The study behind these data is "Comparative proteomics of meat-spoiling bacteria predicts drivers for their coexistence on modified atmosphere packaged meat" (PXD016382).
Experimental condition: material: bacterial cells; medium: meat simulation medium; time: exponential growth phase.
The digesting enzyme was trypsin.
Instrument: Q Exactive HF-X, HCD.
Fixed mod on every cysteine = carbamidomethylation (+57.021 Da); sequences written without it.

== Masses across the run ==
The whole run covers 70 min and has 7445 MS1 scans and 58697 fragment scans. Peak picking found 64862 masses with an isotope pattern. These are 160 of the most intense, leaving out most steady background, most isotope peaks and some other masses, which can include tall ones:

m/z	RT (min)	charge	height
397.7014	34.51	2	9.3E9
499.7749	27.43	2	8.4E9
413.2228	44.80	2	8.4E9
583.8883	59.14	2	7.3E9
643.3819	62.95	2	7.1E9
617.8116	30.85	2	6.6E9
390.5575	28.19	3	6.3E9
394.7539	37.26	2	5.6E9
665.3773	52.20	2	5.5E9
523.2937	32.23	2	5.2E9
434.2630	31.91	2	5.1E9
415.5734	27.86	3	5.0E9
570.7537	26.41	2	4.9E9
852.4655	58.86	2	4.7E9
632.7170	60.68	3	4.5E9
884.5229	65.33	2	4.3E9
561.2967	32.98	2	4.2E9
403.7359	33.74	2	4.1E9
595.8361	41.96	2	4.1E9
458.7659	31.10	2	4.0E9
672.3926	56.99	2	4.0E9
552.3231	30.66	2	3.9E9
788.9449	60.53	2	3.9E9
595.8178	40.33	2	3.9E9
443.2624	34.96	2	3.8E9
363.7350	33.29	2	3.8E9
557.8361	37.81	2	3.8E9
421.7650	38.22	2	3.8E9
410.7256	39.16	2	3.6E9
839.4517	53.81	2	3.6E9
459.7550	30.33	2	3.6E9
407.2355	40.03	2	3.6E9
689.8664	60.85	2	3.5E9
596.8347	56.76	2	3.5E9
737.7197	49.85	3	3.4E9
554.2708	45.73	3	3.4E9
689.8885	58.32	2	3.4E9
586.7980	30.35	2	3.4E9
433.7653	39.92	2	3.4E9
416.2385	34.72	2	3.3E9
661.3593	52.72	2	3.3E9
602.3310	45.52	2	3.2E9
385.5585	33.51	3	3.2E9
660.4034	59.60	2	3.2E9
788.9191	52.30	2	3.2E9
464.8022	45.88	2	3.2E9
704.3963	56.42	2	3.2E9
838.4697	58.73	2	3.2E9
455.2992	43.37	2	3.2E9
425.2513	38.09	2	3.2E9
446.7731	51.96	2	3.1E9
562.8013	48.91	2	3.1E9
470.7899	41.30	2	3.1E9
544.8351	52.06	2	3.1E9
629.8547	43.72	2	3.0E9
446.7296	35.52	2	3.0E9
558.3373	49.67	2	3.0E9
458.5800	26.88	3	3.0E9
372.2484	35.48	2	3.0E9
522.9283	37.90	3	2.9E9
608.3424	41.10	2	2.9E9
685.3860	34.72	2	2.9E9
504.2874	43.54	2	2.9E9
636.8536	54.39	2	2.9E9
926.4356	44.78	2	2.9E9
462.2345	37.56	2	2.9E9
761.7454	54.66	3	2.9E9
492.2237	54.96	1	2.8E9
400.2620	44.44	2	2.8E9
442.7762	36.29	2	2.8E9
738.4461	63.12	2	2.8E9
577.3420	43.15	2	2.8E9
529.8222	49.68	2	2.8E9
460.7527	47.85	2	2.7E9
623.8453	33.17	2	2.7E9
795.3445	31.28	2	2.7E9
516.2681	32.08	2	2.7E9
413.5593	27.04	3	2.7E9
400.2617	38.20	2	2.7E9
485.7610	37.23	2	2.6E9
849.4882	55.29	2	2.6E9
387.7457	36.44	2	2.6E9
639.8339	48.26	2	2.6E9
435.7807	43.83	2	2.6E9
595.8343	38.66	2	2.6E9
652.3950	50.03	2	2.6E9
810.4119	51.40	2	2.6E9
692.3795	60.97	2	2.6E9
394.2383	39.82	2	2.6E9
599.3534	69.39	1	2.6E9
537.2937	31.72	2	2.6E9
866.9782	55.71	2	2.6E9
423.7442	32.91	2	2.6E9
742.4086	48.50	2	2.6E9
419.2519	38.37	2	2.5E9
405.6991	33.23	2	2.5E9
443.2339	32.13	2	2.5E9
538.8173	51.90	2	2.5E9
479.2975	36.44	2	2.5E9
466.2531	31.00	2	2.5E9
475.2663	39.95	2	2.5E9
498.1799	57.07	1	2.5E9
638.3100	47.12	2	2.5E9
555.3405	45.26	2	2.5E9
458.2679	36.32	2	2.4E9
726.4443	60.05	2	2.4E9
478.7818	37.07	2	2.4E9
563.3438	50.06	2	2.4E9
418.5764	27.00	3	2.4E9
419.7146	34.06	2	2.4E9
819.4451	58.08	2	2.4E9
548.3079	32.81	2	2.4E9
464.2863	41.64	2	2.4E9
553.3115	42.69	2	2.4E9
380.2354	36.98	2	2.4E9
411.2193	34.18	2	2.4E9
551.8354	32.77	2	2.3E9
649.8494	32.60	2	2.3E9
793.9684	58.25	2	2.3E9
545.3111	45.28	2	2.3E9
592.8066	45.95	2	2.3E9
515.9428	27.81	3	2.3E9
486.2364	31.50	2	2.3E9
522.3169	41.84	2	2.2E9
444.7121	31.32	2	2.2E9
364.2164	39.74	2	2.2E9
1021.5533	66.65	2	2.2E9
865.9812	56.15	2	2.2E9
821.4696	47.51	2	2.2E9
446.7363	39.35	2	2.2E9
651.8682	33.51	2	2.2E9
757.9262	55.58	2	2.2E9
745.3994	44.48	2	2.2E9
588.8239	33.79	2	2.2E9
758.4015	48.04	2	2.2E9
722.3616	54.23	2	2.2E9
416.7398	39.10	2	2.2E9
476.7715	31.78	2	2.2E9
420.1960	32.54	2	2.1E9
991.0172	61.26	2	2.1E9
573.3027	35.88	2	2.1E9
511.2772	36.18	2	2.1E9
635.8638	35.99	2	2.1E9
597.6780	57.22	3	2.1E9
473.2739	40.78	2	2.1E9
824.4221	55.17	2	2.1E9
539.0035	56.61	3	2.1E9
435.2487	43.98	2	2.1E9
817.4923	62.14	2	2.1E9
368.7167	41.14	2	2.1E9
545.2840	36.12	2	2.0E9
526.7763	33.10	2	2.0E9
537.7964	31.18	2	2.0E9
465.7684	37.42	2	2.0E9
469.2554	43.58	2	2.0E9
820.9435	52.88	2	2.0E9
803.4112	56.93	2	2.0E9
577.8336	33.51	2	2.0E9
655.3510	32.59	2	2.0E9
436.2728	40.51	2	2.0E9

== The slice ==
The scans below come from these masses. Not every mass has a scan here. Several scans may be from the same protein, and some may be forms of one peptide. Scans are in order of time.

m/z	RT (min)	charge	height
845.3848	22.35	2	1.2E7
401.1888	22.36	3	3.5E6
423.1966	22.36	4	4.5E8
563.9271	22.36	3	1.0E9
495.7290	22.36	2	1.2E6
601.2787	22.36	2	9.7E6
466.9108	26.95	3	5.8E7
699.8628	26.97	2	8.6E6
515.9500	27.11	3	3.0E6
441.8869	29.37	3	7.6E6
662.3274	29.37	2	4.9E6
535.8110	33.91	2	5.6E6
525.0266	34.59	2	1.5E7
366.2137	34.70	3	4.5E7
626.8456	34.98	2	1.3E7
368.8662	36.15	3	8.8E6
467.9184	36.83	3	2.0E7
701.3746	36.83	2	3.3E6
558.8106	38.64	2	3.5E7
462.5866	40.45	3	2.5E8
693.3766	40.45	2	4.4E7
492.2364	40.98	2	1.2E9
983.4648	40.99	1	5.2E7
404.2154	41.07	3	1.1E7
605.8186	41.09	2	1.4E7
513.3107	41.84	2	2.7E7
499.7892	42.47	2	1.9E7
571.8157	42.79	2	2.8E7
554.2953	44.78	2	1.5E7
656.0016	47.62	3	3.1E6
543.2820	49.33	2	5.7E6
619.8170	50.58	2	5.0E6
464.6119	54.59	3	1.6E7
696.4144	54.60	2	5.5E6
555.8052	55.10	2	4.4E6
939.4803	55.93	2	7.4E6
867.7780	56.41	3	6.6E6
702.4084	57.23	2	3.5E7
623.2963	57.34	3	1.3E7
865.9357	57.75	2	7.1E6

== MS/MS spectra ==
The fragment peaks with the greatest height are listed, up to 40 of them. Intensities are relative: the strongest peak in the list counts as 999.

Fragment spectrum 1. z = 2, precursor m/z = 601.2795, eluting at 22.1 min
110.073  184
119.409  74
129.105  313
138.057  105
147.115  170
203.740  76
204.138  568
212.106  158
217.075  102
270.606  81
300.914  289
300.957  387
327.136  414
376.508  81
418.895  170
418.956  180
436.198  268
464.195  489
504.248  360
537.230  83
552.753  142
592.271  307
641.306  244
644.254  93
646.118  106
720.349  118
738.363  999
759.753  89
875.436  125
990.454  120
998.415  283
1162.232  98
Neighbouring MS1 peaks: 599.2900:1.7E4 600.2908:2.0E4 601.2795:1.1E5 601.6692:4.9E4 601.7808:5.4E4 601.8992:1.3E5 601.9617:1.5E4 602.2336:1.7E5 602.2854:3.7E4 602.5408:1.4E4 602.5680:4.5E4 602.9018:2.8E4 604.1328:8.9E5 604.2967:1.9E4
Putative peptide: PNDHPHGGGEGK (prob. 99%)
Source protein: Large ribosomal subunit protein uL2 (rplB, A0A1D2JV97)
Assigned peaks: [(147.115, "y1"), (204.138, "y2"), (504.248, "y6"), (641.306, "y7"), (738.363, "y8"), (990.454, "y10"), (552.753, "y11++"), (212.106, "b2"), (327.136, "b3"), (464.195, "b4"), (998.415, "b10"), (129.105, "y1-H2O"), (720.349, "y8-H2O"), (436.198, "a4"), (592.271, "p-H2O++"), (110.073, "imm H")]

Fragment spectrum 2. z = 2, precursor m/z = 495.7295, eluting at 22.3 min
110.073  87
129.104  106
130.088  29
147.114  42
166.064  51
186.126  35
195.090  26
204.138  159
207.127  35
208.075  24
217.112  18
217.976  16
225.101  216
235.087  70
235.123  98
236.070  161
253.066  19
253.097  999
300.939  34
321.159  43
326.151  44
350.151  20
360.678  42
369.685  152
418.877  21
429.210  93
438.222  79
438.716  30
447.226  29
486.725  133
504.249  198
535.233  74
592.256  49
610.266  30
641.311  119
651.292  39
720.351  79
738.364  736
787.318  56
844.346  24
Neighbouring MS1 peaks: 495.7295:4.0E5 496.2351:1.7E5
Against scan 1, this peptide measures about 211.10 Da lighter. The two peak together, so the shorter may have broken off the longer in the ion source. Recurring here: that scan's y1, y2, y6, y7 and y8. Shifted by that mass: that scan's b4 to 253.097 (b2 here), b10 to 787.318 (b8 here).
Putative peptide: DHPHGGGEGK (prob. 99%)
Source protein: Large ribosomal subunit protein uL2 (rplB, A0A1D2JV97)
Assigned peaks: [(147.114, "y1"), (204.138, "y2"), (447.226, "y5"), (504.249, "y6"), (641.311, "y7"), (321.159, "y7++"), (738.364, "y8"), (369.685, "y8++"), (253.097, "b2"), (350.151, "b3"), (787.318, "b8"), (844.346, "b9"), (129.104, "y1-H2O"), (130.088, "y1-NH3"), (186.126, "y2-H2O"), (720.351, "y8-H2O"), (360.678, "y8-H2O++"), (235.087, "b2-H2O"), (225.101, "a2"), (486.725, "p-H2O++"), (195.090, "int(HG)"), (207.127, "int(HP-CO)"), (235.123, "int(HP)"), (535.233, "int(PHGGGE)"), (110.073, "imm H")]

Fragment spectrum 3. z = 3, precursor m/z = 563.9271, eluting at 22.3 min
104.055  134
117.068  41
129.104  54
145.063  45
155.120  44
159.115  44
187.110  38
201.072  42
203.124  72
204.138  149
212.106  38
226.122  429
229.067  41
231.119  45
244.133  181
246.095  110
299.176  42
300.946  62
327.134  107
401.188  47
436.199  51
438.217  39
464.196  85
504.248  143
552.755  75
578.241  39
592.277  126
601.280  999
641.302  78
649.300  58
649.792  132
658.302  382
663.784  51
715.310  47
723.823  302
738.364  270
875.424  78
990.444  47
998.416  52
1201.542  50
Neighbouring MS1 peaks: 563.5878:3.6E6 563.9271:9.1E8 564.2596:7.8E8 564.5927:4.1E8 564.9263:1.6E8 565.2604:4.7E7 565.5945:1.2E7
Relative to scan 1, this peptide measures about 488.22 Da heavier. The two peak together, so the shorter may have broken off the longer in the ion source. The peaks in common include scan 1's y2, y6, y8, y10 and y11++.
Putative peptide: GSVMNPNDHPHGGGEGK (prob. 99%)
Source protein: Large ribosomal subunit protein uL2 (rplB, A0A1D2JV97)
Assigned peaks: [(204.138, "y2"), (504.248, "y6"), (738.364, "y8"), (875.424, "y9"), (438.217, "y9++"), (990.444, "y10"), (552.755, "y11++"), (1201.542, "y12"), (601.280, "y12++"), (658.302, "y13++"), (723.823, "y14++"), (145.063, "b2"), (244.133, "b3"), (129.104, "y1-H2O"), (187.110, "y2-NH3"), (592.277, "y12-H2O++"), (649.300, "y13-H2O++"), (649.792, "y13-NH3++"), (715.310, "y14-NH3++"), (226.122, "b3-H2O"), (117.068, "a2"), (203.124, "int(VM-CO)"), (212.106, "int(NP)"), (231.119, "int(VM)"), (246.095, "int(MN)"), (327.134, "int(PND)"), (464.196, "int(PNDH)"), (104.055, "imm M")]

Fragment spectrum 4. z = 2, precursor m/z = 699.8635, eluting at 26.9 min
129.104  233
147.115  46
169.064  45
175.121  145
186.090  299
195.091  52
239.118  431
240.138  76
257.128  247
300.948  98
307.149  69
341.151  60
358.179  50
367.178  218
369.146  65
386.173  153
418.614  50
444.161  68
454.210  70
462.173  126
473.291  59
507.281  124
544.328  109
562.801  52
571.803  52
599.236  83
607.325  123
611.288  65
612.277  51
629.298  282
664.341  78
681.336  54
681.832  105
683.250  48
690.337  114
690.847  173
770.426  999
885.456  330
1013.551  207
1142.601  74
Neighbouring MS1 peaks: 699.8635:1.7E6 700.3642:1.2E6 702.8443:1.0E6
Putative peptide: ANAEKDPEAGLQR (prob. 99%)
Source protein: Divergent PAP2 family protein (BTBSAS_220013, A0A1D2L1H4)
Assigned peaks: [(175.121, "y1"), (473.291, "y4"), (544.328, "y5"), (770.426, "y7"), (885.456, "y8"), (1013.551, "y9"), (507.281, "y9++"), (1142.601, "y10"), (571.803, "y10++"), (607.325, "y11++"), (664.341, "y12++"), (186.090, "b2"), (257.128, "b3"), (386.173, "b4"), (629.298, "b6"), (562.801, "y10-H2O++"), (169.064, "b2-NH3"), (239.118, "b3-H2O"), (369.146, "b4-NH3"), (611.288, "b6-H2O"), (612.277, "b6-NH3"), (358.179, "a4")]

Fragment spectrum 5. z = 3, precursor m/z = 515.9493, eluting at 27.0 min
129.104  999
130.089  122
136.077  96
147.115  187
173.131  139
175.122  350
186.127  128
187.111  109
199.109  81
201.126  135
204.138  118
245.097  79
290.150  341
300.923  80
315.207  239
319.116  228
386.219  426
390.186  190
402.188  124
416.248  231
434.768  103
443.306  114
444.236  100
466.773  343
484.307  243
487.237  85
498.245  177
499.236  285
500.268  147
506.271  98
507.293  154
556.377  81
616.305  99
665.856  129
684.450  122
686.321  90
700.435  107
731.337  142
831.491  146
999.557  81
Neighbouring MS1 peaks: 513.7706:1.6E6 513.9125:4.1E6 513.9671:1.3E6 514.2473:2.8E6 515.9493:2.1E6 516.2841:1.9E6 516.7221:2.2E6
Putative peptide: KSPM[+15.9949]SPW[+15.9949]GKPTLGK (prob. 30%)
Source protein: Large ribosomal subunit protein uL2 (rplB, A0A1D2JV97), if the peptide is right
Assigned peaks: [(147.115, "y1"), (204.138, "y2"), (665.856, "y12++"), (444.236, "y12+++"), (129.104, "y1-H2O"), (130.089, "y1-NH3"), (186.127, "y2-H2O"), (187.111, "y2-NH3"), (201.126, "y4-NH3++"), (199.109, "b2-NH3")]

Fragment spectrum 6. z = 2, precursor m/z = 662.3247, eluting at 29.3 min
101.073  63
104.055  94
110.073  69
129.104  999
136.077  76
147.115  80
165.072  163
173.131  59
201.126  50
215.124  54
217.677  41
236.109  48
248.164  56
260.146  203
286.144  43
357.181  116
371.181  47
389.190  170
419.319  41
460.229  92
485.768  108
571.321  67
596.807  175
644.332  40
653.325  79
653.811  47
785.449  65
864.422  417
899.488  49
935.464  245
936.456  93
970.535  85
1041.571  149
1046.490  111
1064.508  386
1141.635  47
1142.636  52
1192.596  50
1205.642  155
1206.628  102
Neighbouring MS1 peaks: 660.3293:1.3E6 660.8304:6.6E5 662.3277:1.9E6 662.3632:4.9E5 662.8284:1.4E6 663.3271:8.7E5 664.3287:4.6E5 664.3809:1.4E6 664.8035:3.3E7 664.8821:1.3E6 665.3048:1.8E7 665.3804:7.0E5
Putative peptide: MKEAPNEEFTK (prob. 99%)
Source protein: UvrABC system protein C (uvrC, A0A1D2JQY3)
Assigned peaks: [(147.115, "y1"), (248.164, "y2"), (653.325, "y5"), (864.422, "y7"), (935.464, "y8"), (1064.508, "y9"), (1192.596, "y10"), (596.807, "y10++"), (260.146, "b2"), (389.190, "b3"), (460.229, "b4"), (129.104, "y1-H2O"), (1046.490, "y9-H2O"), (371.181, "b3-H2O"), (653.811, "p-NH3++"), (104.055, "imm M")]

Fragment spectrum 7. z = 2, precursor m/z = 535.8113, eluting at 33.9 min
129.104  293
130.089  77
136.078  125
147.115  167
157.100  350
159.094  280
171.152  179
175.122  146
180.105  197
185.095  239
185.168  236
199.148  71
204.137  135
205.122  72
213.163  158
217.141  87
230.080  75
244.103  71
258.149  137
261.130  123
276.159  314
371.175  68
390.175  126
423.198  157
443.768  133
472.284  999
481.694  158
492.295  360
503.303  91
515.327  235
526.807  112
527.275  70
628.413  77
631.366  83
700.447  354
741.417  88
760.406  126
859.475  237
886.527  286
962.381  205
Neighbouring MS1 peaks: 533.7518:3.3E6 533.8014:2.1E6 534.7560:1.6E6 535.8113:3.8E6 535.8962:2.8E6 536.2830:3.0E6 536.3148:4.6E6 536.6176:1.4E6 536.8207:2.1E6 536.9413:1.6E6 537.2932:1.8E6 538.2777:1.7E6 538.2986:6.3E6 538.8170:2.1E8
Putative peptide: SPWGKPTLGK (prob. 99%)
Source protein: Large ribosomal subunit protein uL2 (rplB, A0A1D2JV97)
Assigned peaks: [(147.115, "y1"), (204.137, "y2"), (515.327, "y5"), (700.447, "y7"), (886.527, "y8"), (443.768, "y8++"), (492.295, "y9++"), (185.095, "b2"), (371.175, "b3"), (129.104, "y1-H2O"), (130.089, "y1-NH3"), (157.100, "a2"), (526.807, "p-H2O++"), (159.094, "imm W")]

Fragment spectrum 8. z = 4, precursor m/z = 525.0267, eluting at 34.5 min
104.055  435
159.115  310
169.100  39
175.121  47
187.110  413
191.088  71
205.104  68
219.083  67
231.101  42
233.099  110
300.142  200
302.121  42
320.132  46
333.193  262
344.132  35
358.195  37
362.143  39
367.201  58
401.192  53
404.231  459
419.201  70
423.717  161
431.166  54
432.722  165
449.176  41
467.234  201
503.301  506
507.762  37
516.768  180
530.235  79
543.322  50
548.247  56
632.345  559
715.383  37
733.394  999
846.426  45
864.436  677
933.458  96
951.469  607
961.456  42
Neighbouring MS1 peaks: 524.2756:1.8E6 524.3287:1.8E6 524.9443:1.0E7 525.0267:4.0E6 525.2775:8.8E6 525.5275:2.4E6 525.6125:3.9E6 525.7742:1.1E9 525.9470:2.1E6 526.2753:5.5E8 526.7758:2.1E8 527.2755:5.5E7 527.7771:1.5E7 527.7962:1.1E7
Putative peptide: no peptide assigned

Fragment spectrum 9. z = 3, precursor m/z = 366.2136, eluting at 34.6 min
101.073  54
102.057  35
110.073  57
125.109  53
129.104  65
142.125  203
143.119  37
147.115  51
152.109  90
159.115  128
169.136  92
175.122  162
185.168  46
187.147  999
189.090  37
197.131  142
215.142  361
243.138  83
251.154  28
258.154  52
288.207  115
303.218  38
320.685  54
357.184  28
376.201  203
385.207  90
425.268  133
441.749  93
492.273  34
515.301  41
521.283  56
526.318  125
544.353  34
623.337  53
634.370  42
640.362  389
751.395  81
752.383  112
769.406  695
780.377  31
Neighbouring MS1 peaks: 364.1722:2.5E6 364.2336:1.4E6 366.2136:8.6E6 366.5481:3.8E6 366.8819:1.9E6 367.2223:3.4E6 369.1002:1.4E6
Putative peptide: LTIENTHLR (prob. 99%)
Source protein: Replication initiation control protein YabA (dnaH, A0A1D2L6U8)
Assigned peaks: [(175.122, "y1"), (288.207, "y2"), (425.268, "y3"), (526.318, "y4"), (640.362, "y5"), (320.685, "y5++"), (769.406, "y6"), (385.207, "y6++"), (441.749, "y7++"), (492.273, "y8++"), (215.142, "b2"), (623.337, "y5-NH3"), (751.395, "y6-H2O"), (752.383, "y6-NH3"), (376.201, "y6-H2O++"), (197.131, "b2-H2O"), (187.147, "a2"), (243.138, "int(IE)"), (251.154, "int(HL)"), (357.184, "int(IEN)"), (102.057, "imm E"), (110.073, "imm H")]

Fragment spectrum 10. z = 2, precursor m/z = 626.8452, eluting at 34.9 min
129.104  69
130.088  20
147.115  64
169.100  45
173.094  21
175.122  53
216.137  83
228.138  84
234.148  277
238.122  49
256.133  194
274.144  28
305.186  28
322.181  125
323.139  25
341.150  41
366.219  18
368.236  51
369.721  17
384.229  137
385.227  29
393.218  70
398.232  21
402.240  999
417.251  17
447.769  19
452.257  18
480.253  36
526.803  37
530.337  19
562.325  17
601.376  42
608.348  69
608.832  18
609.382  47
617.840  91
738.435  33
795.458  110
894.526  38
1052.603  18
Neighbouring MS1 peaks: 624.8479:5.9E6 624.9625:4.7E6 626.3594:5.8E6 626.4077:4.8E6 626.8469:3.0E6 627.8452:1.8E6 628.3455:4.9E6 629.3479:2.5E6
Putative peptide: EAGTVGHALLER (prob. 99%)
Source protein: N-acetylglucosamine-6-phosphate deacetylase (nagA, A0A1D2LZL7)
Assigned peaks: [(175.122, "y1"), (417.251, "y3"), (530.337, "y4"), (601.376, "y5"), (738.435, "y6"), (369.721, "y6++"), (795.458, "y7"), (398.232, "y7++"), (894.526, "y8"), (447.769, "y8++"), (1052.603, "y10"), (526.803, "y10++"), (562.325, "y11++"), (341.150, "b4-H2O"), (173.094, "a2"), (617.840, "p-H2O++")]

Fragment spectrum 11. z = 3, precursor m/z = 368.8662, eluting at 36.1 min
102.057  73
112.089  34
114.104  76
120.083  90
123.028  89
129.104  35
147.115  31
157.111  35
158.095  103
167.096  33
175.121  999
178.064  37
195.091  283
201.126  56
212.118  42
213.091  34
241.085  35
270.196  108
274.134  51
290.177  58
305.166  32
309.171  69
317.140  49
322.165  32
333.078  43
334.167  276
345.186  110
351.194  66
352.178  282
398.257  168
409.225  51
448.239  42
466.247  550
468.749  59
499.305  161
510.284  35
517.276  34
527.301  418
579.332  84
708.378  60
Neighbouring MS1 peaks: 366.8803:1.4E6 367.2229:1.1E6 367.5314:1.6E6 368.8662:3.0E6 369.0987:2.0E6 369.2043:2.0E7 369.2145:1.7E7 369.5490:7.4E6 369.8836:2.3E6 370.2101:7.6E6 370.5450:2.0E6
Putative peptide: APDLEEFKR (prob. 99%)
Source protein: N-acetylglucosamine-6-phosphate deacetylase (nagA, A0A1D2LZL7)
Assigned peaks: [(175.121, "y1"), (579.332, "y4"), (708.378, "y5"), (468.749, "y7++"), (517.276, "y8++"), (345.186, "y8+++"), (157.111, "y1-H2O"), (158.095, "y1-NH3"), (102.057, "imm E"), (112.089, "imm R-NH3"), (120.083, "imm F")]

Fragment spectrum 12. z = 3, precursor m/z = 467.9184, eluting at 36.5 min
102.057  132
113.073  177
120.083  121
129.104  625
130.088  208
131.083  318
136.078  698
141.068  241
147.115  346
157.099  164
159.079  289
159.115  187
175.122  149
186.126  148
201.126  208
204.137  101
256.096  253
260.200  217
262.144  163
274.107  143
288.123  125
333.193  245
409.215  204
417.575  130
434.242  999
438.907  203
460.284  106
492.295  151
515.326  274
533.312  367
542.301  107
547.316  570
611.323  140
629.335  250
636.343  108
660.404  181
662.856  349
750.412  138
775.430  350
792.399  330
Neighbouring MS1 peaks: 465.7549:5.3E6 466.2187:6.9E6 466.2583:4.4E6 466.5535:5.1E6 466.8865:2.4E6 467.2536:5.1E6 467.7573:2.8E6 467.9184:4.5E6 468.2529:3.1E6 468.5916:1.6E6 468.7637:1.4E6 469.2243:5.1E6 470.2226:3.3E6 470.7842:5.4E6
Relative to scan 7, this peptide measures about 331.13 Da heavier. Recurring here: scan 7's y1, y2, y5 and y9++.
Putative peptide: SPM[+15.9949]SPWGKPTLGK (prob. 90%)
Source protein: Large ribosomal subunit protein uL2 (rplB, A0A1D2JV97)
Assigned peaks: [(147.115, "y1"), (204.137, "y2"), (159.115, "y3++"), (515.326, "y5"), (492.295, "y9++"), (438.907, "y12+++"), (129.104, "y1-H2O"), (130.088, "y1-NH3"), (186.126, "y2-H2O"), (201.126, "y4-NH3++"), (157.099, "a2")]

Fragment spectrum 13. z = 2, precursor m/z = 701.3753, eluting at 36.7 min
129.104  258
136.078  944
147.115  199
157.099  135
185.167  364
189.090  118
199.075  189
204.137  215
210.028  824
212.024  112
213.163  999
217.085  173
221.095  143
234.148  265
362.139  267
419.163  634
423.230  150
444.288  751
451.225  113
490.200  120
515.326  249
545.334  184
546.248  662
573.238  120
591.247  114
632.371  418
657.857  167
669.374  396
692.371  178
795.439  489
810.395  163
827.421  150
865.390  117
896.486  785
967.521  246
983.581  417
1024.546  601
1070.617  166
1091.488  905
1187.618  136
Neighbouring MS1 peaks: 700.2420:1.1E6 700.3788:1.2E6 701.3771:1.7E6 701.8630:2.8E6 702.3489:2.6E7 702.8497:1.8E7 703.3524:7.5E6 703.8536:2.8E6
Same neutral mass as scan 12, at another charge and at about the same time. Shared peaks include that scan's y1, y2 and y5.
Putative peptide: SPM[+15.9949]SPWGKPTLGK (prob. 99%)
Source protein: Large ribosomal subunit protein uL2 (rplB, A0A1D2JV97)
Assigned peaks: [(147.115, "y1"), (204.137, "y2"), (515.326, "y5"), (983.581, "y9"), (1070.617, "y10"), (657.857, "y12++"), (419.163, "b4"), (129.104, "y1-H2O"), (157.099, "a2"), (669.374, "p-CH4SO++"), (692.371, "p-H2O++")]
Probably co-isolated: ESYGATYSTPISK, charge 2, m/z 702.35; its peaks: b2 217.085, y2 234.148, y4 444.288, y5 545.334, y6 632.371, y7 795.439, y8 896.486, y9 967.521, y10 1024.546, y11 1187.618

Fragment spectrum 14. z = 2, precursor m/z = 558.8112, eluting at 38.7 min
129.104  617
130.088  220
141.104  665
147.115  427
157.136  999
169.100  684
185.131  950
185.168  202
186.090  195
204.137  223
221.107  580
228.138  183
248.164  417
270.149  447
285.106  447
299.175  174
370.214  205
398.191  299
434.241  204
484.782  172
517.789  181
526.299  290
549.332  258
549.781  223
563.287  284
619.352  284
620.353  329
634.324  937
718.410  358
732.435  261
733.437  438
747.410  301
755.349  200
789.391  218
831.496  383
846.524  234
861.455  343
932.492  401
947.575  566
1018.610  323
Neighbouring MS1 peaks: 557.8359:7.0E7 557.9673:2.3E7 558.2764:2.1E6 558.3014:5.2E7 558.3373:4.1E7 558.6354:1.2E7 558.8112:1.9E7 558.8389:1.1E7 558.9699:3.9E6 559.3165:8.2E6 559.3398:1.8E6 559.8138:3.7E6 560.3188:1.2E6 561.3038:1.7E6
Putative peptide: ALANIAESATR (prob. 99%)
Source protein: N-acetylglucosamine-6-phosphate deacetylase (nagA, A0A1D2LZL7)
Assigned peaks: [(434.241, "y4"), (563.287, "y5"), (634.324, "y6"), (747.410, "y7"), (861.455, "y8"), (932.492, "y9"), (185.131, "b2"), (370.214, "b4"), (157.136, "a2"), (299.175, "int(LAN)")]
Probably co-isolated: M[+15.9949]HILDEITK, charge 2, m/z 558.30; its peaks: y1 147.115, y2 248.164, b2 285.106, b3 398.191, y6 718.410, b6 755.349, y7 831.496

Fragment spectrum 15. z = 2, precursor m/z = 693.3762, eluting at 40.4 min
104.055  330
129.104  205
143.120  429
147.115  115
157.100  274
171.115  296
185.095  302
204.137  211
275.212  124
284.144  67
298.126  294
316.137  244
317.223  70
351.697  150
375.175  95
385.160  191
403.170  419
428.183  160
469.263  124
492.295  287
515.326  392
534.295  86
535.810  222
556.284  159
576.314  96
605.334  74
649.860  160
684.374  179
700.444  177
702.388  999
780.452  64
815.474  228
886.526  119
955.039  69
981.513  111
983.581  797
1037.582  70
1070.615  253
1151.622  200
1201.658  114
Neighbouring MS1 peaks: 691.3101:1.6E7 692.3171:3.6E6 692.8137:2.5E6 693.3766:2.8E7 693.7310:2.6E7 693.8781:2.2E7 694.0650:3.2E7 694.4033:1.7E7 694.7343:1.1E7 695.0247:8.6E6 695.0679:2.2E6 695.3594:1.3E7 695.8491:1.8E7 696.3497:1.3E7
Compared with scan 12, the neutral mass is about 16.00 Da lighter. Recurring here: that scan's y1, y2, y5 and y9++.
Putative peptide: SPMSPWGKPTLGK (prob. 99%)
Source protein: Large ribosomal subunit protein uL2 (rplB, A0A1D2JV97)
Assigned peaks: [(147.115, "y1"), (204.137, "y2"), (317.223, "y3"), (515.326, "y5"), (700.444, "y7"), (886.526, "y8"), (983.581, "y9"), (492.295, "y9++"), (1070.615, "y10"), (535.810, "y10++"), (1201.658, "y11"), (649.860, "y12++"), (185.095, "b2"), (316.137, "b3"), (403.170, "b4"), (129.104, "y1-H2O"), (298.126, "b3-H2O"), (385.160, "b4-H2O"), (157.100, "a2"), (375.175, "a4"), (684.374, "p-H2O++"), (143.120, "int(LG-CO)"), (171.115, "int(LG)"), (284.144, "int(PW)"), (469.263, "int(PWGK)"), (104.055, "imm M")]

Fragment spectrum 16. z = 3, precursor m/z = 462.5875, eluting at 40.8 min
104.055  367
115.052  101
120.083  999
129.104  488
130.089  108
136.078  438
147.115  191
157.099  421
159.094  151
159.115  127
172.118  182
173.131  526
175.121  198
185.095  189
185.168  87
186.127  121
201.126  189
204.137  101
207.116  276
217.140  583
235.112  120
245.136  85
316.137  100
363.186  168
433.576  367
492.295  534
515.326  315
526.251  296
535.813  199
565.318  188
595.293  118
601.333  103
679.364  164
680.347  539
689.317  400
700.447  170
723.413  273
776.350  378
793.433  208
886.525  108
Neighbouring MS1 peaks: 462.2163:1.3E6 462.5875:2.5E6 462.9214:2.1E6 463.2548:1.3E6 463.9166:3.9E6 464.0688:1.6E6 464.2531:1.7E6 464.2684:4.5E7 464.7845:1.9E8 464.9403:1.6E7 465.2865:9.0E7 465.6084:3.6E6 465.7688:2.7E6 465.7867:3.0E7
Same neutral mass as scan 15, at another charge and at about the same time. Shared peaks include that scan's b3, y1, y2, y5, y7, y8, y9++ and y10++.
Putative peptide: SPMSPWGKPTLGK (prob. 99%)
Source protein: Large ribosomal subunit protein uL2 (rplB, A0A1D2JV97)
Assigned peaks: [(147.115, "y1"), (204.137, "y2"), (159.115, "y3++"), (515.326, "y5"), (700.447, "y7"), (886.525, "y8"), (492.295, "y9++"), (535.813, "y10++"), (601.333, "y11++"), (433.576, "y12+++"), (185.095, "b2"), (316.137, "b3"), (129.104, "y1-H2O"), (130.089, "y1-NH3"), (186.127, "y2-H2O"), (201.126, "y4-NH3++"), (157.099, "a2"), (104.055, "imm M"), (159.094, "imm W")]

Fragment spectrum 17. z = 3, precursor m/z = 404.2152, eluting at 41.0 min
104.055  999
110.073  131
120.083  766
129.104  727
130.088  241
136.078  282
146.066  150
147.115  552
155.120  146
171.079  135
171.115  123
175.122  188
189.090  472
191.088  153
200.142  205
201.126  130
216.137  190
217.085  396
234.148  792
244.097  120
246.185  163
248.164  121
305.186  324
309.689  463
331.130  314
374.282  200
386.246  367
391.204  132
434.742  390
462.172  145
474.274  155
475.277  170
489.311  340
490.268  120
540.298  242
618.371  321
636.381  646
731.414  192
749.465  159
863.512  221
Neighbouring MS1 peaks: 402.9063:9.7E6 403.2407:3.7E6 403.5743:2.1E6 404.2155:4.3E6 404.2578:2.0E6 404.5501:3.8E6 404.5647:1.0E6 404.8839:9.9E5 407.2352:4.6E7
Putative peptide: MSENIFDKVK (prob. 99%)
Source protein: Acyl carrier protein (acpA, A0A1D2KVW7)
Assigned peaks: [(147.115, "y1"), (246.185, "y2"), (374.282, "y3"), (489.311, "y4"), (636.381, "y5"), (749.465, "y6"), (863.512, "y7"), (540.298, "y9++"), (462.172, "b4"), (129.104, "y1-H2O"), (130.088, "y1-NH3"), (618.371, "y5-H2O"), (309.689, "y5-H2O++"), (191.088, "a2"), (189.090, "int(SE-CO)"), (217.085, "int(SE)"), (244.097, "int(EN)"), (331.130, "int(SEN)"), (391.204, "int(FDK)"), (104.055, "imm M"), (120.083, "imm F")]

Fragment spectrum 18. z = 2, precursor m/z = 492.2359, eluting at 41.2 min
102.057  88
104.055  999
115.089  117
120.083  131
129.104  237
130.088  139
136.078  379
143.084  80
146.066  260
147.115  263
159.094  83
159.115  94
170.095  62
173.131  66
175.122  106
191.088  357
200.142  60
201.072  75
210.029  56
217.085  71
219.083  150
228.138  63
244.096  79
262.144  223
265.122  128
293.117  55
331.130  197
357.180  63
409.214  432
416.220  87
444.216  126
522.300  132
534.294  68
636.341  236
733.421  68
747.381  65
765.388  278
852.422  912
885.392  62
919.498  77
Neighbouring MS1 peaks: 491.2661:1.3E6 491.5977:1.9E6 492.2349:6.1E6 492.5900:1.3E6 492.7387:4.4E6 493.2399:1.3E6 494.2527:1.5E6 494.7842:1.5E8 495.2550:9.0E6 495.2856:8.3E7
Relative to scan 17, the neutral mass is about 227.17 Da lighter. Shared peaks include scan 17's y1. Moved by the same mass: that scan's y4 to 262.144 (y2 here), y5 to 409.214 (y3 here), y6 to 522.300 (y4 here), y7 to 636.341 (y5 here).
Putative peptide: MSENIFDK (prob. 99%)
Source protein: Acyl carrier protein (acpA, A0A1D2KVW7)
Assigned peaks: [(147.115, "y1"), (262.144, "y2"), (409.214, "y3"), (522.300, "y4"), (636.341, "y5"), (765.388, "y6"), (852.422, "y7"), (219.083, "b2"), (129.104, "y1-H2O"), (130.088, "y1-NH3"), (747.381, "y6-H2O"), (201.072, "b2-H2O"), (191.088, "a2"), (200.142, "int(NI-CO)"), (217.085, "int(SE)"), (228.138, "int(NI)"), (244.096, "int(EN)"), (331.130, "int(SEN)"), (357.180, "int(ENI)"), (444.216, "int(SENI)"), (102.057, "imm E"), (104.055, "imm M"), (120.083, "imm F")]

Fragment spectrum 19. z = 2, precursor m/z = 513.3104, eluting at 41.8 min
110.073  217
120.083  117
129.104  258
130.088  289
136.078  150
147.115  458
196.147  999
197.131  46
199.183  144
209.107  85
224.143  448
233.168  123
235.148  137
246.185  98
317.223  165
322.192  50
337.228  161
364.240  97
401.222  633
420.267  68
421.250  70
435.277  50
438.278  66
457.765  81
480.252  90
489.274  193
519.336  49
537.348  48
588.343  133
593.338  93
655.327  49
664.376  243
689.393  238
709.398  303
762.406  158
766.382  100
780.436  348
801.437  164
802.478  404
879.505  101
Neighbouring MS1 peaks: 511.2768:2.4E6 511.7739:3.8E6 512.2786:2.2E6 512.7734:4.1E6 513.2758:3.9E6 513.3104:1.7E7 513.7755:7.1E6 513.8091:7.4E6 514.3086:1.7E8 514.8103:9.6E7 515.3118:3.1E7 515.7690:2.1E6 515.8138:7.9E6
Putative peptide: no reliable match

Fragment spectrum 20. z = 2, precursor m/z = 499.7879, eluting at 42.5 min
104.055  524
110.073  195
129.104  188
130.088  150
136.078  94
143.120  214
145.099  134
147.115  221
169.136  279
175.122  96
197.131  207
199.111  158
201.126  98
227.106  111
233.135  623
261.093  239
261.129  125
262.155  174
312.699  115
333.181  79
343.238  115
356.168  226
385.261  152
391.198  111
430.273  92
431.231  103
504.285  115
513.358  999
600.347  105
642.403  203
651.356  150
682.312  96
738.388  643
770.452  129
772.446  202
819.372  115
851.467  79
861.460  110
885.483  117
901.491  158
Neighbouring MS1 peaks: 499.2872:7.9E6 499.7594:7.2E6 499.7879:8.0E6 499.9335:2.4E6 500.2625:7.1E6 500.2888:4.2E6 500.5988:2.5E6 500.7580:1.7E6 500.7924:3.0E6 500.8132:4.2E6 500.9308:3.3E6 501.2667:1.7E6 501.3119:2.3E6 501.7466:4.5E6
Putative peptide: LDGIEGIGPK (prob. 90%)
Source protein: UvrABC system protein C (uvrC, A0A1D2JQY3)
Assigned peaks: [(147.115, "y1"), (770.452, "y8"), (885.483, "y9"), (130.088, "y1-NH3"), (201.126, "a2")]

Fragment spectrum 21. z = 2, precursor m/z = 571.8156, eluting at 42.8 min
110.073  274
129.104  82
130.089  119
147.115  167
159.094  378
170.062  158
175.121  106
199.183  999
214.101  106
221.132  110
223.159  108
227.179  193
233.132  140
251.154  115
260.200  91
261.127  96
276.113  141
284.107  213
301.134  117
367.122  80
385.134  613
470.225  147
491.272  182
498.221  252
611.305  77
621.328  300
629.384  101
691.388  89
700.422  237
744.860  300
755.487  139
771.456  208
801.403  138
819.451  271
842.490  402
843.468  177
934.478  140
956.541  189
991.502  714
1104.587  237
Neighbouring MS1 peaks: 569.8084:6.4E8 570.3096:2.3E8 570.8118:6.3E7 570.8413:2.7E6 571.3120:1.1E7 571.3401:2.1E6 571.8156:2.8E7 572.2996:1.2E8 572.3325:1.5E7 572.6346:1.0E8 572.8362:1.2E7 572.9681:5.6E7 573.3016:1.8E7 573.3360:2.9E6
Putative peptide: WNAAANNLIR (prob. 99%)
Source protein: N-acetylglucosamine-6-phosphate deacetylase (nagA, A0A1D2LZL7)
Assigned peaks: [(175.121, "y1"), (629.384, "y5"), (700.422, "y6"), (771.456, "y7"), (842.490, "y8"), (956.541, "y9"), (301.134, "b2"), (284.107, "b2-NH3"), (159.094, "imm W")]

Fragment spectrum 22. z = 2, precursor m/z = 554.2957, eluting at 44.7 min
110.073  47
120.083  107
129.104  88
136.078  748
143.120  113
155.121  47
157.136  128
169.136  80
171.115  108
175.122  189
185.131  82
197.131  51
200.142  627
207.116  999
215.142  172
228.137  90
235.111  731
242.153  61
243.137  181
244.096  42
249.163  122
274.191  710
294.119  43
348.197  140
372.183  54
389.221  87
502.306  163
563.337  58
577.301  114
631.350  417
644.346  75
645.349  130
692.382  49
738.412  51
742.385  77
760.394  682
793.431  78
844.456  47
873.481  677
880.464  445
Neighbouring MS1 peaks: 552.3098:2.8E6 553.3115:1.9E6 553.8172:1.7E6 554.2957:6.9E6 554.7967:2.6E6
Putative peptide: AYLEEIDVR (prob. 99%)
Source protein: Methionine ABC transporter (ATP-binding protein) (metN, A0A2X0RZC7)
Assigned peaks: [(175.122, "y1"), (274.191, "y2"), (389.221, "y3"), (502.306, "y4"), (631.350, "y5"), (760.394, "y6"), (873.481, "y7"), (235.111, "b2"), (348.197, "b3"), (742.385, "y6-H2O"), (207.116, "a2"), (215.142, "int(LE-CO)"), (243.137, "int(LE)"), (372.183, "int(LEE)"), (136.078, "imm Y")]

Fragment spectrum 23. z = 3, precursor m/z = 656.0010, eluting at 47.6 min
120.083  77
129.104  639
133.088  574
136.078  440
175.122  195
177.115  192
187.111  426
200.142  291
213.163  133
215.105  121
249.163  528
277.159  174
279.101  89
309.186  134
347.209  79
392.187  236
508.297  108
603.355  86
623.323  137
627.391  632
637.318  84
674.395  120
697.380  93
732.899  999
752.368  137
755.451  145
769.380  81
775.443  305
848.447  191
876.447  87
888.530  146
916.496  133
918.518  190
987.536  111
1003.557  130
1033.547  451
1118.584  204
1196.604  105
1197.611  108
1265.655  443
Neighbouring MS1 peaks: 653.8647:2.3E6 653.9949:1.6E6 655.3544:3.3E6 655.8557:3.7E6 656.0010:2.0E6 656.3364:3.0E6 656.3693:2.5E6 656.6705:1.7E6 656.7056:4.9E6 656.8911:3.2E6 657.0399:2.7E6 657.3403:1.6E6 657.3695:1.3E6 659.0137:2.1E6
Putative peptide: DVTIYTHDGVIEN[+0.9840]GYIR (prob. 90%)
Source protein: N-acetylglucosamine-6-phosphate deacetylase (nagA, A0A1D2LZL7)
Assigned peaks: [(175.122, "y1"), (508.297, "y4"), (623.323, "y5"), (752.368, "y6"), (637.318, "y11++"), (769.380, "y13++"), (876.447, "y15++"), (215.105, "b2"), (1196.604, "b11-H2O"), (187.111, "a2"), (136.078, "imm Y"), (1197.611, "b11-H2O isotope")]

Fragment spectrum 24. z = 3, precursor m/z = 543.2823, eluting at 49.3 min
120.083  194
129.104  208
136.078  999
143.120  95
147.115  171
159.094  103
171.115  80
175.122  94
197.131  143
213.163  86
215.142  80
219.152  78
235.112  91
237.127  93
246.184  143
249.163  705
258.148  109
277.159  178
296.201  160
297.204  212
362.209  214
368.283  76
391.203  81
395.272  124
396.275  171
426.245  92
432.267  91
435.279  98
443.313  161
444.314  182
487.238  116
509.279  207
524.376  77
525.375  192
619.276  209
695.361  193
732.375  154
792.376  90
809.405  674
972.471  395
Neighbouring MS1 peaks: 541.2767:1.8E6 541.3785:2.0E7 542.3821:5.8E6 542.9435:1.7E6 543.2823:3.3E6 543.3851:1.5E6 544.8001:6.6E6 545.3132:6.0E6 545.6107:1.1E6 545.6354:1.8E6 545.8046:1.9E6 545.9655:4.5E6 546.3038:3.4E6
Putative peptide: KGVFWNYLDDNQK at M+1 (prob. 45%)
Source protein: Alcohol acetyltransferase (CNY62_03510, A0A1D2K1Z8), if the peptide is right
Assigned peaks: [(147.115, "y1"), (619.276, "y5"), (432.267, "b4"), (732.375, "b6"), (258.148, "y2-NH3"), (120.083, "imm F"), (136.078, "imm Y"), (159.094, "imm W")]

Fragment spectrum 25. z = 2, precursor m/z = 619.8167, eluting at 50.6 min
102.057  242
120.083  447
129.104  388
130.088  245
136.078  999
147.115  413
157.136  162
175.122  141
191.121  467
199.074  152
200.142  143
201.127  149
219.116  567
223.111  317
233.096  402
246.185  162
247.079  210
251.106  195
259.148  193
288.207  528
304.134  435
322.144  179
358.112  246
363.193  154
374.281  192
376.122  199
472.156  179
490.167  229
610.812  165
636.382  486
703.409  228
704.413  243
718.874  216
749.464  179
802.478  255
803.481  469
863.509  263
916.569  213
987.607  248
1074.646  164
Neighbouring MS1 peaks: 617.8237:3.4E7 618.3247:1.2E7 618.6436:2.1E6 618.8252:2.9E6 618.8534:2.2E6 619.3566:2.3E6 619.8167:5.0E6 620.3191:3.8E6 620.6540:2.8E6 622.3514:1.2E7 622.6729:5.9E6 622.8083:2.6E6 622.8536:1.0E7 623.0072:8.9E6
Against scan 17, this peptide measures about 28.00 Da heavier. Recurring here: scan 17's y1, y2, y3, y5, y6 and y7. Moved by the same mass: that scan's b4 to 490.167.
Putative peptide: [+27.9949]-MSENIFDKVK (prob. 65%); or MS[+27.9949]ENIFDKVK (prob. 20%)
Source protein: Acyl carrier protein (acpA, A0A1D2KVW7)
Assigned peaks, taking the likeliest candidate: [(147.115, "y1"), (246.185, "y2"), (374.281, "y3"), (636.382, "y5"), (749.464, "y6"), (863.509, "y7"), (247.079, "b2"), (376.122, "b3"), (490.167, "b4"), (129.104, "y1-H2O"), (130.088, "y1-NH3"), (358.112, "b3-H2O"), (472.156, "b4-H2O"), (610.812, "p-H2O++"), (102.057, "imm E"), (120.083, "imm F")]

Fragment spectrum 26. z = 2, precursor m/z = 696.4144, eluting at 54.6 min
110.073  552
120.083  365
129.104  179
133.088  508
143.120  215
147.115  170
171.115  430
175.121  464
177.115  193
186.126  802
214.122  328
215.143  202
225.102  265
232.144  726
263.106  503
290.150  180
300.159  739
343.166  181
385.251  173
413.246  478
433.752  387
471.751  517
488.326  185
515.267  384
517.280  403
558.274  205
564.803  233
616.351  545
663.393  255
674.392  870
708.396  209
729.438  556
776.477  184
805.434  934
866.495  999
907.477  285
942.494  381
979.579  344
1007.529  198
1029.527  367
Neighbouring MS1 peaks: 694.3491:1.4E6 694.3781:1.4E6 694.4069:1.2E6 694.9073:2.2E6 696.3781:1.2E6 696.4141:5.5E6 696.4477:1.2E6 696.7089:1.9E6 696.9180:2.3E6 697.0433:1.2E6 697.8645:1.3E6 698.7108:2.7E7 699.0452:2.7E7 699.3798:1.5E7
Putative peptide: VAELIHLVGLDGR (prob. 99%)
Source protein: Methionine ABC transporter (ATP-binding protein) (metN, A0A2X0RZC7)
Assigned peaks: [(175.121, "y1"), (232.144, "y2"), (517.280, "y5"), (616.351, "y6"), (729.438, "y7"), (866.495, "y8"), (433.752, "y8++"), (979.579, "y9"), (171.115, "b2"), (300.159, "b3"), (413.246, "b4"), (663.393, "b6"), (776.477, "b7"), (143.120, "a2"), (385.251, "a4"), (343.166, "int(GLDG)"), (110.073, "imm H")]

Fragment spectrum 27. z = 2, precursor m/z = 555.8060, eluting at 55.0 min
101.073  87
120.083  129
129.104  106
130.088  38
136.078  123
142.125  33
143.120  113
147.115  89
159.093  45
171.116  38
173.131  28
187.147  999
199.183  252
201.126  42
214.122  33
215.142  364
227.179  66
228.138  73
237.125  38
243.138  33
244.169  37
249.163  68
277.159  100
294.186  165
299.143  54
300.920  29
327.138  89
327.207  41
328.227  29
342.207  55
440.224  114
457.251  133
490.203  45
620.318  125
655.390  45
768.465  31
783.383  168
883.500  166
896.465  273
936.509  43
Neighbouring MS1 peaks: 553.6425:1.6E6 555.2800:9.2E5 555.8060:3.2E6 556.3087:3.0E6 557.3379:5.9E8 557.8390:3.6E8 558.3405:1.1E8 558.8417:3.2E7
Putative peptide: TLLYYYFK (prob. 99%)
Source protein: Alcohol acetyltransferase (CNY62_03510, A0A1D2K1Z8)
Assigned peaks: [(147.115, "y1"), (294.186, "y2"), (457.251, "y3"), (620.318, "y4"), (783.383, "y5"), (896.465, "y6"), (215.142, "b2"), (328.227, "b3"), (129.104, "y1-H2O"), (130.088, "y1-NH3"), (277.159, "y2-NH3"), (440.224, "y3-NH3"), (187.147, "a2"), (199.183, "int(LL-CO)"), (227.179, "int(LL)"), (299.143, "int(YY-CO)"), (327.138, "int(YY)"), (490.203, "int(YYY)"), (120.083, "imm F"), (136.078, "imm Y")]

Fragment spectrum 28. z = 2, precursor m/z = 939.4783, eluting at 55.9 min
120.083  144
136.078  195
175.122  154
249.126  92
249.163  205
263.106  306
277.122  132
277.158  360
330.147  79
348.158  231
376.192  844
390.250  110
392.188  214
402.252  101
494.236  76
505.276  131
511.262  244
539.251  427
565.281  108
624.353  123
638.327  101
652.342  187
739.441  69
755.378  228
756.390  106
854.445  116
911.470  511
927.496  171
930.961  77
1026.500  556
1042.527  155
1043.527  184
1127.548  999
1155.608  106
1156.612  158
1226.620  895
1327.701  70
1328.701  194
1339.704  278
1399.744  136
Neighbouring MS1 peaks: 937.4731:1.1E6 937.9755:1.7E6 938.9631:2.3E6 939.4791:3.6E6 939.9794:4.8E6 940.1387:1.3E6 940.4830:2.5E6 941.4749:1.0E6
Putative peptide: FDLYIVTN[+0.9840]GVSTTQYR (prob. 99%)
Source protein: Noncanonical pyrimidine nucleotidase, YjjG family (pynN, A0A1D2L2L1)
Assigned peaks: [(175.122, "y1"), (755.378, "y6"), (854.445, "y7"), (911.470, "y8"), (1026.500, "y9"), (1127.548, "y10"), (1226.620, "y11"), (1339.704, "y12"), (263.106, "b2"), (376.192, "b3"), (652.342, "b5"), (930.961, "p-NH3++"), (249.163, "int(LY-CO)"), (277.158, "int(LY)"), (392.188, "int(DLY)"), (505.276, "int(DLYI)"), (120.083, "imm F"), (136.078, "imm Y")]

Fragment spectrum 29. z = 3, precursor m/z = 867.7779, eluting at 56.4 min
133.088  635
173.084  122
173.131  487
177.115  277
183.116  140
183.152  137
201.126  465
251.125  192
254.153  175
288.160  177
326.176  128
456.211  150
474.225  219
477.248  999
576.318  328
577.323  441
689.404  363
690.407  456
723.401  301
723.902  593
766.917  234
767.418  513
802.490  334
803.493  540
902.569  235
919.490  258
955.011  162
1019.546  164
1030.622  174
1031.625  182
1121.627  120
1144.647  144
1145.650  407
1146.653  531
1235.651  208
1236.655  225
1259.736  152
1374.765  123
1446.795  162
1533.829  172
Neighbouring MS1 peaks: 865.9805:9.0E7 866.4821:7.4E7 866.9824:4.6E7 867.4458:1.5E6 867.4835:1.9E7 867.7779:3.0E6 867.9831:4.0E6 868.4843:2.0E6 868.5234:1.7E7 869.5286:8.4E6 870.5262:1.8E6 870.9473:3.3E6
Putative peptide: MFNGLEAPTQGAIHINDVMISDVK at M+1 (prob. 30%); or MFN[+0.9840]GLEAPTQGAIHINDVMISDVK (prob. 25%); or NMTGSDFAEITSTTPEKTLLESTK (prob. 15%)
Source protein: Methionine ABC transporter (ATP-binding protein) (metN, A0A2X0RZC7), if the peptide is right
Assigned peaks, taking the likeliest candidate: [(919.490, "y17++"), (955.011, "y18++"), (251.125, "a2")]

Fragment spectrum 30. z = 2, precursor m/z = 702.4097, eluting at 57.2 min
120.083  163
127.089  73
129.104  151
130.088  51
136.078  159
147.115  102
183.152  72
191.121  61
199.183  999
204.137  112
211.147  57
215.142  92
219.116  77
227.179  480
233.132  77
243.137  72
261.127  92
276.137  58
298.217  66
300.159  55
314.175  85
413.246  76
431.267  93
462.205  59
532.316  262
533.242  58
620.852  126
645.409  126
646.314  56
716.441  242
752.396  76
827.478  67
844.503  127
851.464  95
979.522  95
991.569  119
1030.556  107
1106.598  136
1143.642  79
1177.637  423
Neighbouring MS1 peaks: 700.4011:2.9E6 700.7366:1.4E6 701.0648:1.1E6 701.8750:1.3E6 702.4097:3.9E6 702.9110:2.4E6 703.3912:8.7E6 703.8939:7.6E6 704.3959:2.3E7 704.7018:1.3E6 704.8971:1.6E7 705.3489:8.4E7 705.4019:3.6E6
Putative peptide: LIADFQAITNLGK (prob. 99%)
Source protein: Divergent PAP2 family protein (BTBSAS_220013, A0A1D2L1H4)
Assigned peaks: [(147.115, "y1"), (204.137, "y2"), (431.267, "y4"), (532.316, "y5"), (716.441, "y7"), (844.503, "y8"), (991.569, "y9"), (1106.598, "y10"), (1177.637, "y11"), (227.179, "b2"), (298.217, "b3"), (413.246, "b4"), (129.104, "y1-H2O"), (130.088, "y1-NH3"), (827.478, "y8-NH3"), (199.183, "a2"), (215.142, "int(IT)"), (276.137, "int(FQ)"), (300.159, "int(IAD)"), (462.205, "int(ADFQ)"), (120.083, "imm F")]
Probably co-isolated: ELAIQVAEELYK, charge 2, m/z 703.39; its peaks: b2 243.137, b3 314.175, y6 752.396, y7 851.464, y8 979.522

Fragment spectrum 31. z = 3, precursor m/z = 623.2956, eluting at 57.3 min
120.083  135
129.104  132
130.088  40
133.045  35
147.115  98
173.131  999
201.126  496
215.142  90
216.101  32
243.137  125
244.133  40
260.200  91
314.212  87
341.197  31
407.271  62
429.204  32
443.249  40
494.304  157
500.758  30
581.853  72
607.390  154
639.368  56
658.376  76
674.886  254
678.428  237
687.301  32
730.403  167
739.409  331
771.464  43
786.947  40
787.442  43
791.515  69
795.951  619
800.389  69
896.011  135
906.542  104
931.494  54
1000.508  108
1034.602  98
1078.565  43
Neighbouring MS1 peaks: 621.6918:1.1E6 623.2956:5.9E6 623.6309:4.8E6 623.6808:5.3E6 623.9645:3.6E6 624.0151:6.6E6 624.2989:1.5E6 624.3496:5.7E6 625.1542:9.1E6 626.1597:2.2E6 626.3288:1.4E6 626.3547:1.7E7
Putative peptide: TNGEDCLFCLGFLGHK (prob. 90%)
Source protein: Replication initiation control protein YabA (dnaH, A0A1D2L6U8)
Assigned peaks: [(147.115, "y1"), (341.197, "y3"), (658.376, "y6"), (771.464, "y7"), (931.494, "y8"), (1078.565, "y9"), (216.101, "b2"), (129.104, "y1-H2O"), (130.088, "y1-NH3"), (120.083, "imm F"), (133.045, "imm C(cam)")]

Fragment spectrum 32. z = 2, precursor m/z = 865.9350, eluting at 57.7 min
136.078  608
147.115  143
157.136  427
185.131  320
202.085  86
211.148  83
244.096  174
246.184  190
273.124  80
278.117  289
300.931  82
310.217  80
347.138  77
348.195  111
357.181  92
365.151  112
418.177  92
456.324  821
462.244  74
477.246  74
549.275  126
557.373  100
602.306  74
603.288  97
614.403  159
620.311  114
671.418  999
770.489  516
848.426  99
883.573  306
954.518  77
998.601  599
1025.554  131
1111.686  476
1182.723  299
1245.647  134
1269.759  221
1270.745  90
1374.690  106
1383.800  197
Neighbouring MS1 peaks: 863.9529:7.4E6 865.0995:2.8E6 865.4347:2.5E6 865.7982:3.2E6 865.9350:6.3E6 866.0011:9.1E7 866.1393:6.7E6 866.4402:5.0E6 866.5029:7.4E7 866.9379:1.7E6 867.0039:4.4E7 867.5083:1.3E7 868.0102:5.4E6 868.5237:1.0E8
Putative peptide: NELEGYAFNLYLER (prob. 90%)
Source protein: Putative chaperone involved in Fe-S cluster assembly (BTBSAS_220034, A0A2X0S2B7)
Assigned peaks: [(954.518, "y7"), (1025.554, "y8"), (1245.647, "y10"), (1374.690, "y11"), (244.096, "b2"), (357.181, "b3"), (136.078, "imm Y")]
Probably co-isolated: AIYNSALDLVGGTPIVK, charge 2, m/z 866.00; its peaks: y1 147.115, b2 185.131, y2 246.184, b3 348.195, y4 456.324, b4 462.244, b5 549.275, y5 557.373, b6 620.311, y7 671.418, y8 770.489, b8 848.426, y9 883.573, y10 998.601, y11 1111.686, y12 1182.723, y13 1269.759, y14 1383.800

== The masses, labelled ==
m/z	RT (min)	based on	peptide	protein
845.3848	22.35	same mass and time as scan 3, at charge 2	GSVMNPNDHPHGGGEGK	rplB
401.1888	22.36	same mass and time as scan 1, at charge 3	PNDHPHGGGEGK	rplB
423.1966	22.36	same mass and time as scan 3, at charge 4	GSVMNPNDHPHGGGEGK	rplB
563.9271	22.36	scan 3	GSVMNPNDHPHGGGEGK	rplB
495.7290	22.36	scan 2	DHPHGGGEGK	rplB
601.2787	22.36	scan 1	PNDHPHGGGEGK	rplB
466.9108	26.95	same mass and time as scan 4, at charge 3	ANAEKDPEAGLQR	Divergent PAP2 family protein (A0A1D2L1H4)
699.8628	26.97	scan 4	ANAEKDPEAGLQR	Divergent PAP2 family protein (A0A1D2L1H4)
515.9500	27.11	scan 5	KSPM[+15.9949]SPW[+15.9949]GKPTLGK (only a guess)	rplB, if the peptide is right
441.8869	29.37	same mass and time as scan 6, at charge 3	MKEAPNEEFTK	uvrC
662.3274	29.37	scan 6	MKEAPNEEFTK	uvrC
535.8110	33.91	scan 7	SPWGKPTLGK	rplB
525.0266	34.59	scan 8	unknown	-
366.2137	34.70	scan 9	LTIENTHLR	dnaH
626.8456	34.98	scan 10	EAGTVGHALLER	nagA
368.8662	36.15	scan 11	APDLEEFKR	nagA
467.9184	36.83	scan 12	SPM[+15.9949]SPWGKPTLGK	rplB
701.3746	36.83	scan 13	SPM[+15.9949]SPWGKPTLGK	rplB
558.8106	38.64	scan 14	ALANIAESATR	nagA
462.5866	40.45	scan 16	SPMSPWGKPTLGK	rplB
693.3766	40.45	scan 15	SPMSPWGKPTLGK	rplB
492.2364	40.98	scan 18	MSENIFDK	acpA
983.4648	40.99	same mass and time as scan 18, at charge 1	MSENIFDK	acpA
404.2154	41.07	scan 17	MSENIFDKVK	acpA
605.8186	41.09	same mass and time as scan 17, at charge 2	MSENIFDKVK	acpA
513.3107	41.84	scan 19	unknown	-
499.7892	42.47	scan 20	LDGIEGIGPK	uvrC
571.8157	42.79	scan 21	WNAAANNLIR	nagA
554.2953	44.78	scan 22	AYLEEIDVR	metN
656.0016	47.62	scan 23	DVTIYTHDGVIEN[+0.9840]GYIR	nagA
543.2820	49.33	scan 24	KGVFWNYLDDNQK at M+1 (only a guess)	Alcohol acetyltransferase (A0A1D2K1Z8), if the peptide is right
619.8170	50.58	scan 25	[+27.9949]-MSENIFDKVK (site uncertain)	acpA
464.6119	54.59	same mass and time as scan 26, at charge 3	VAELIHLVGLDGR	metN
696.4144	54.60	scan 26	VAELIHLVGLDGR	metN
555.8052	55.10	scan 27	TLLYYYFK	Alcohol acetyltransferase (A0A1D2K1Z8)
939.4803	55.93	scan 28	FDLYIVTN[+0.9840]GVSTTQYR	pynN
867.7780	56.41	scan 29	MFNGLEAPTQGAIHINDVMISDVK at M+1 (only a guess)	metN, if the peptide is right
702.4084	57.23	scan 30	LIADFQAITNLGK	Divergent PAP2 family protein (A0A1D2L1H4)
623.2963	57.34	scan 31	TNGEDCLFCLGFLGHK	dnaH
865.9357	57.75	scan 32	NELEGYAFNLYLER	Putative chaperone involved in Fe-S cluster assembly (A0A2X0S2B7)

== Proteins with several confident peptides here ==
- Scans 1, 2, 3, 7, 12, 13, 15 and 16: 5 peptides of Large ribosomal subunit protein uL2 (rplB, A0A1D2JV97). These scans cover residues 223-239 and 246-258 of its 277 residues. Scan 5 may belong here too.
- Scans 4 and 30: 2 peptides of Divergent PAP2 family protein (BTBSAS_220013, A0A1D2L1H4). These scans cover residues 102-127 of its 159 residues.
- Scans 6 and 20: 2 peptides of UvrABC system protein C (uvrC, A0A1D2JQY3). These scans cover residues 539-548 and 563-573 of its 590 residues.
- Scans 9 and 31: 2 peptides of Replication initiation control protein YabA (dnaH, A0A1D2L6U8). These scans cover residues 41-49 and 105-120 of its 122 residues.
- Scans 10, 11, 14, 21 and 23: 5 peptides of N-acetylglucosamine-6-phosphate deacetylase (nagA, A0A1D2LZL7). These scans cover residues 7-23, 109-119, 148-166 and 225-236 of its 381 residues.
- Scans 17, 18 and 25: 2 peptides of Acyl carrier protein (acpA, A0A1D2KVW7). These scans cover residues 1-10 of its 78 residues.
- Scans 22 and 26: 2 peptides of Methionine ABC transporter (ATP-binding protein) (metN, A0A2X0RZC7). These scans cover residues 121-133 and 326-334 of its 340 residues. Scan 29 may belong here too.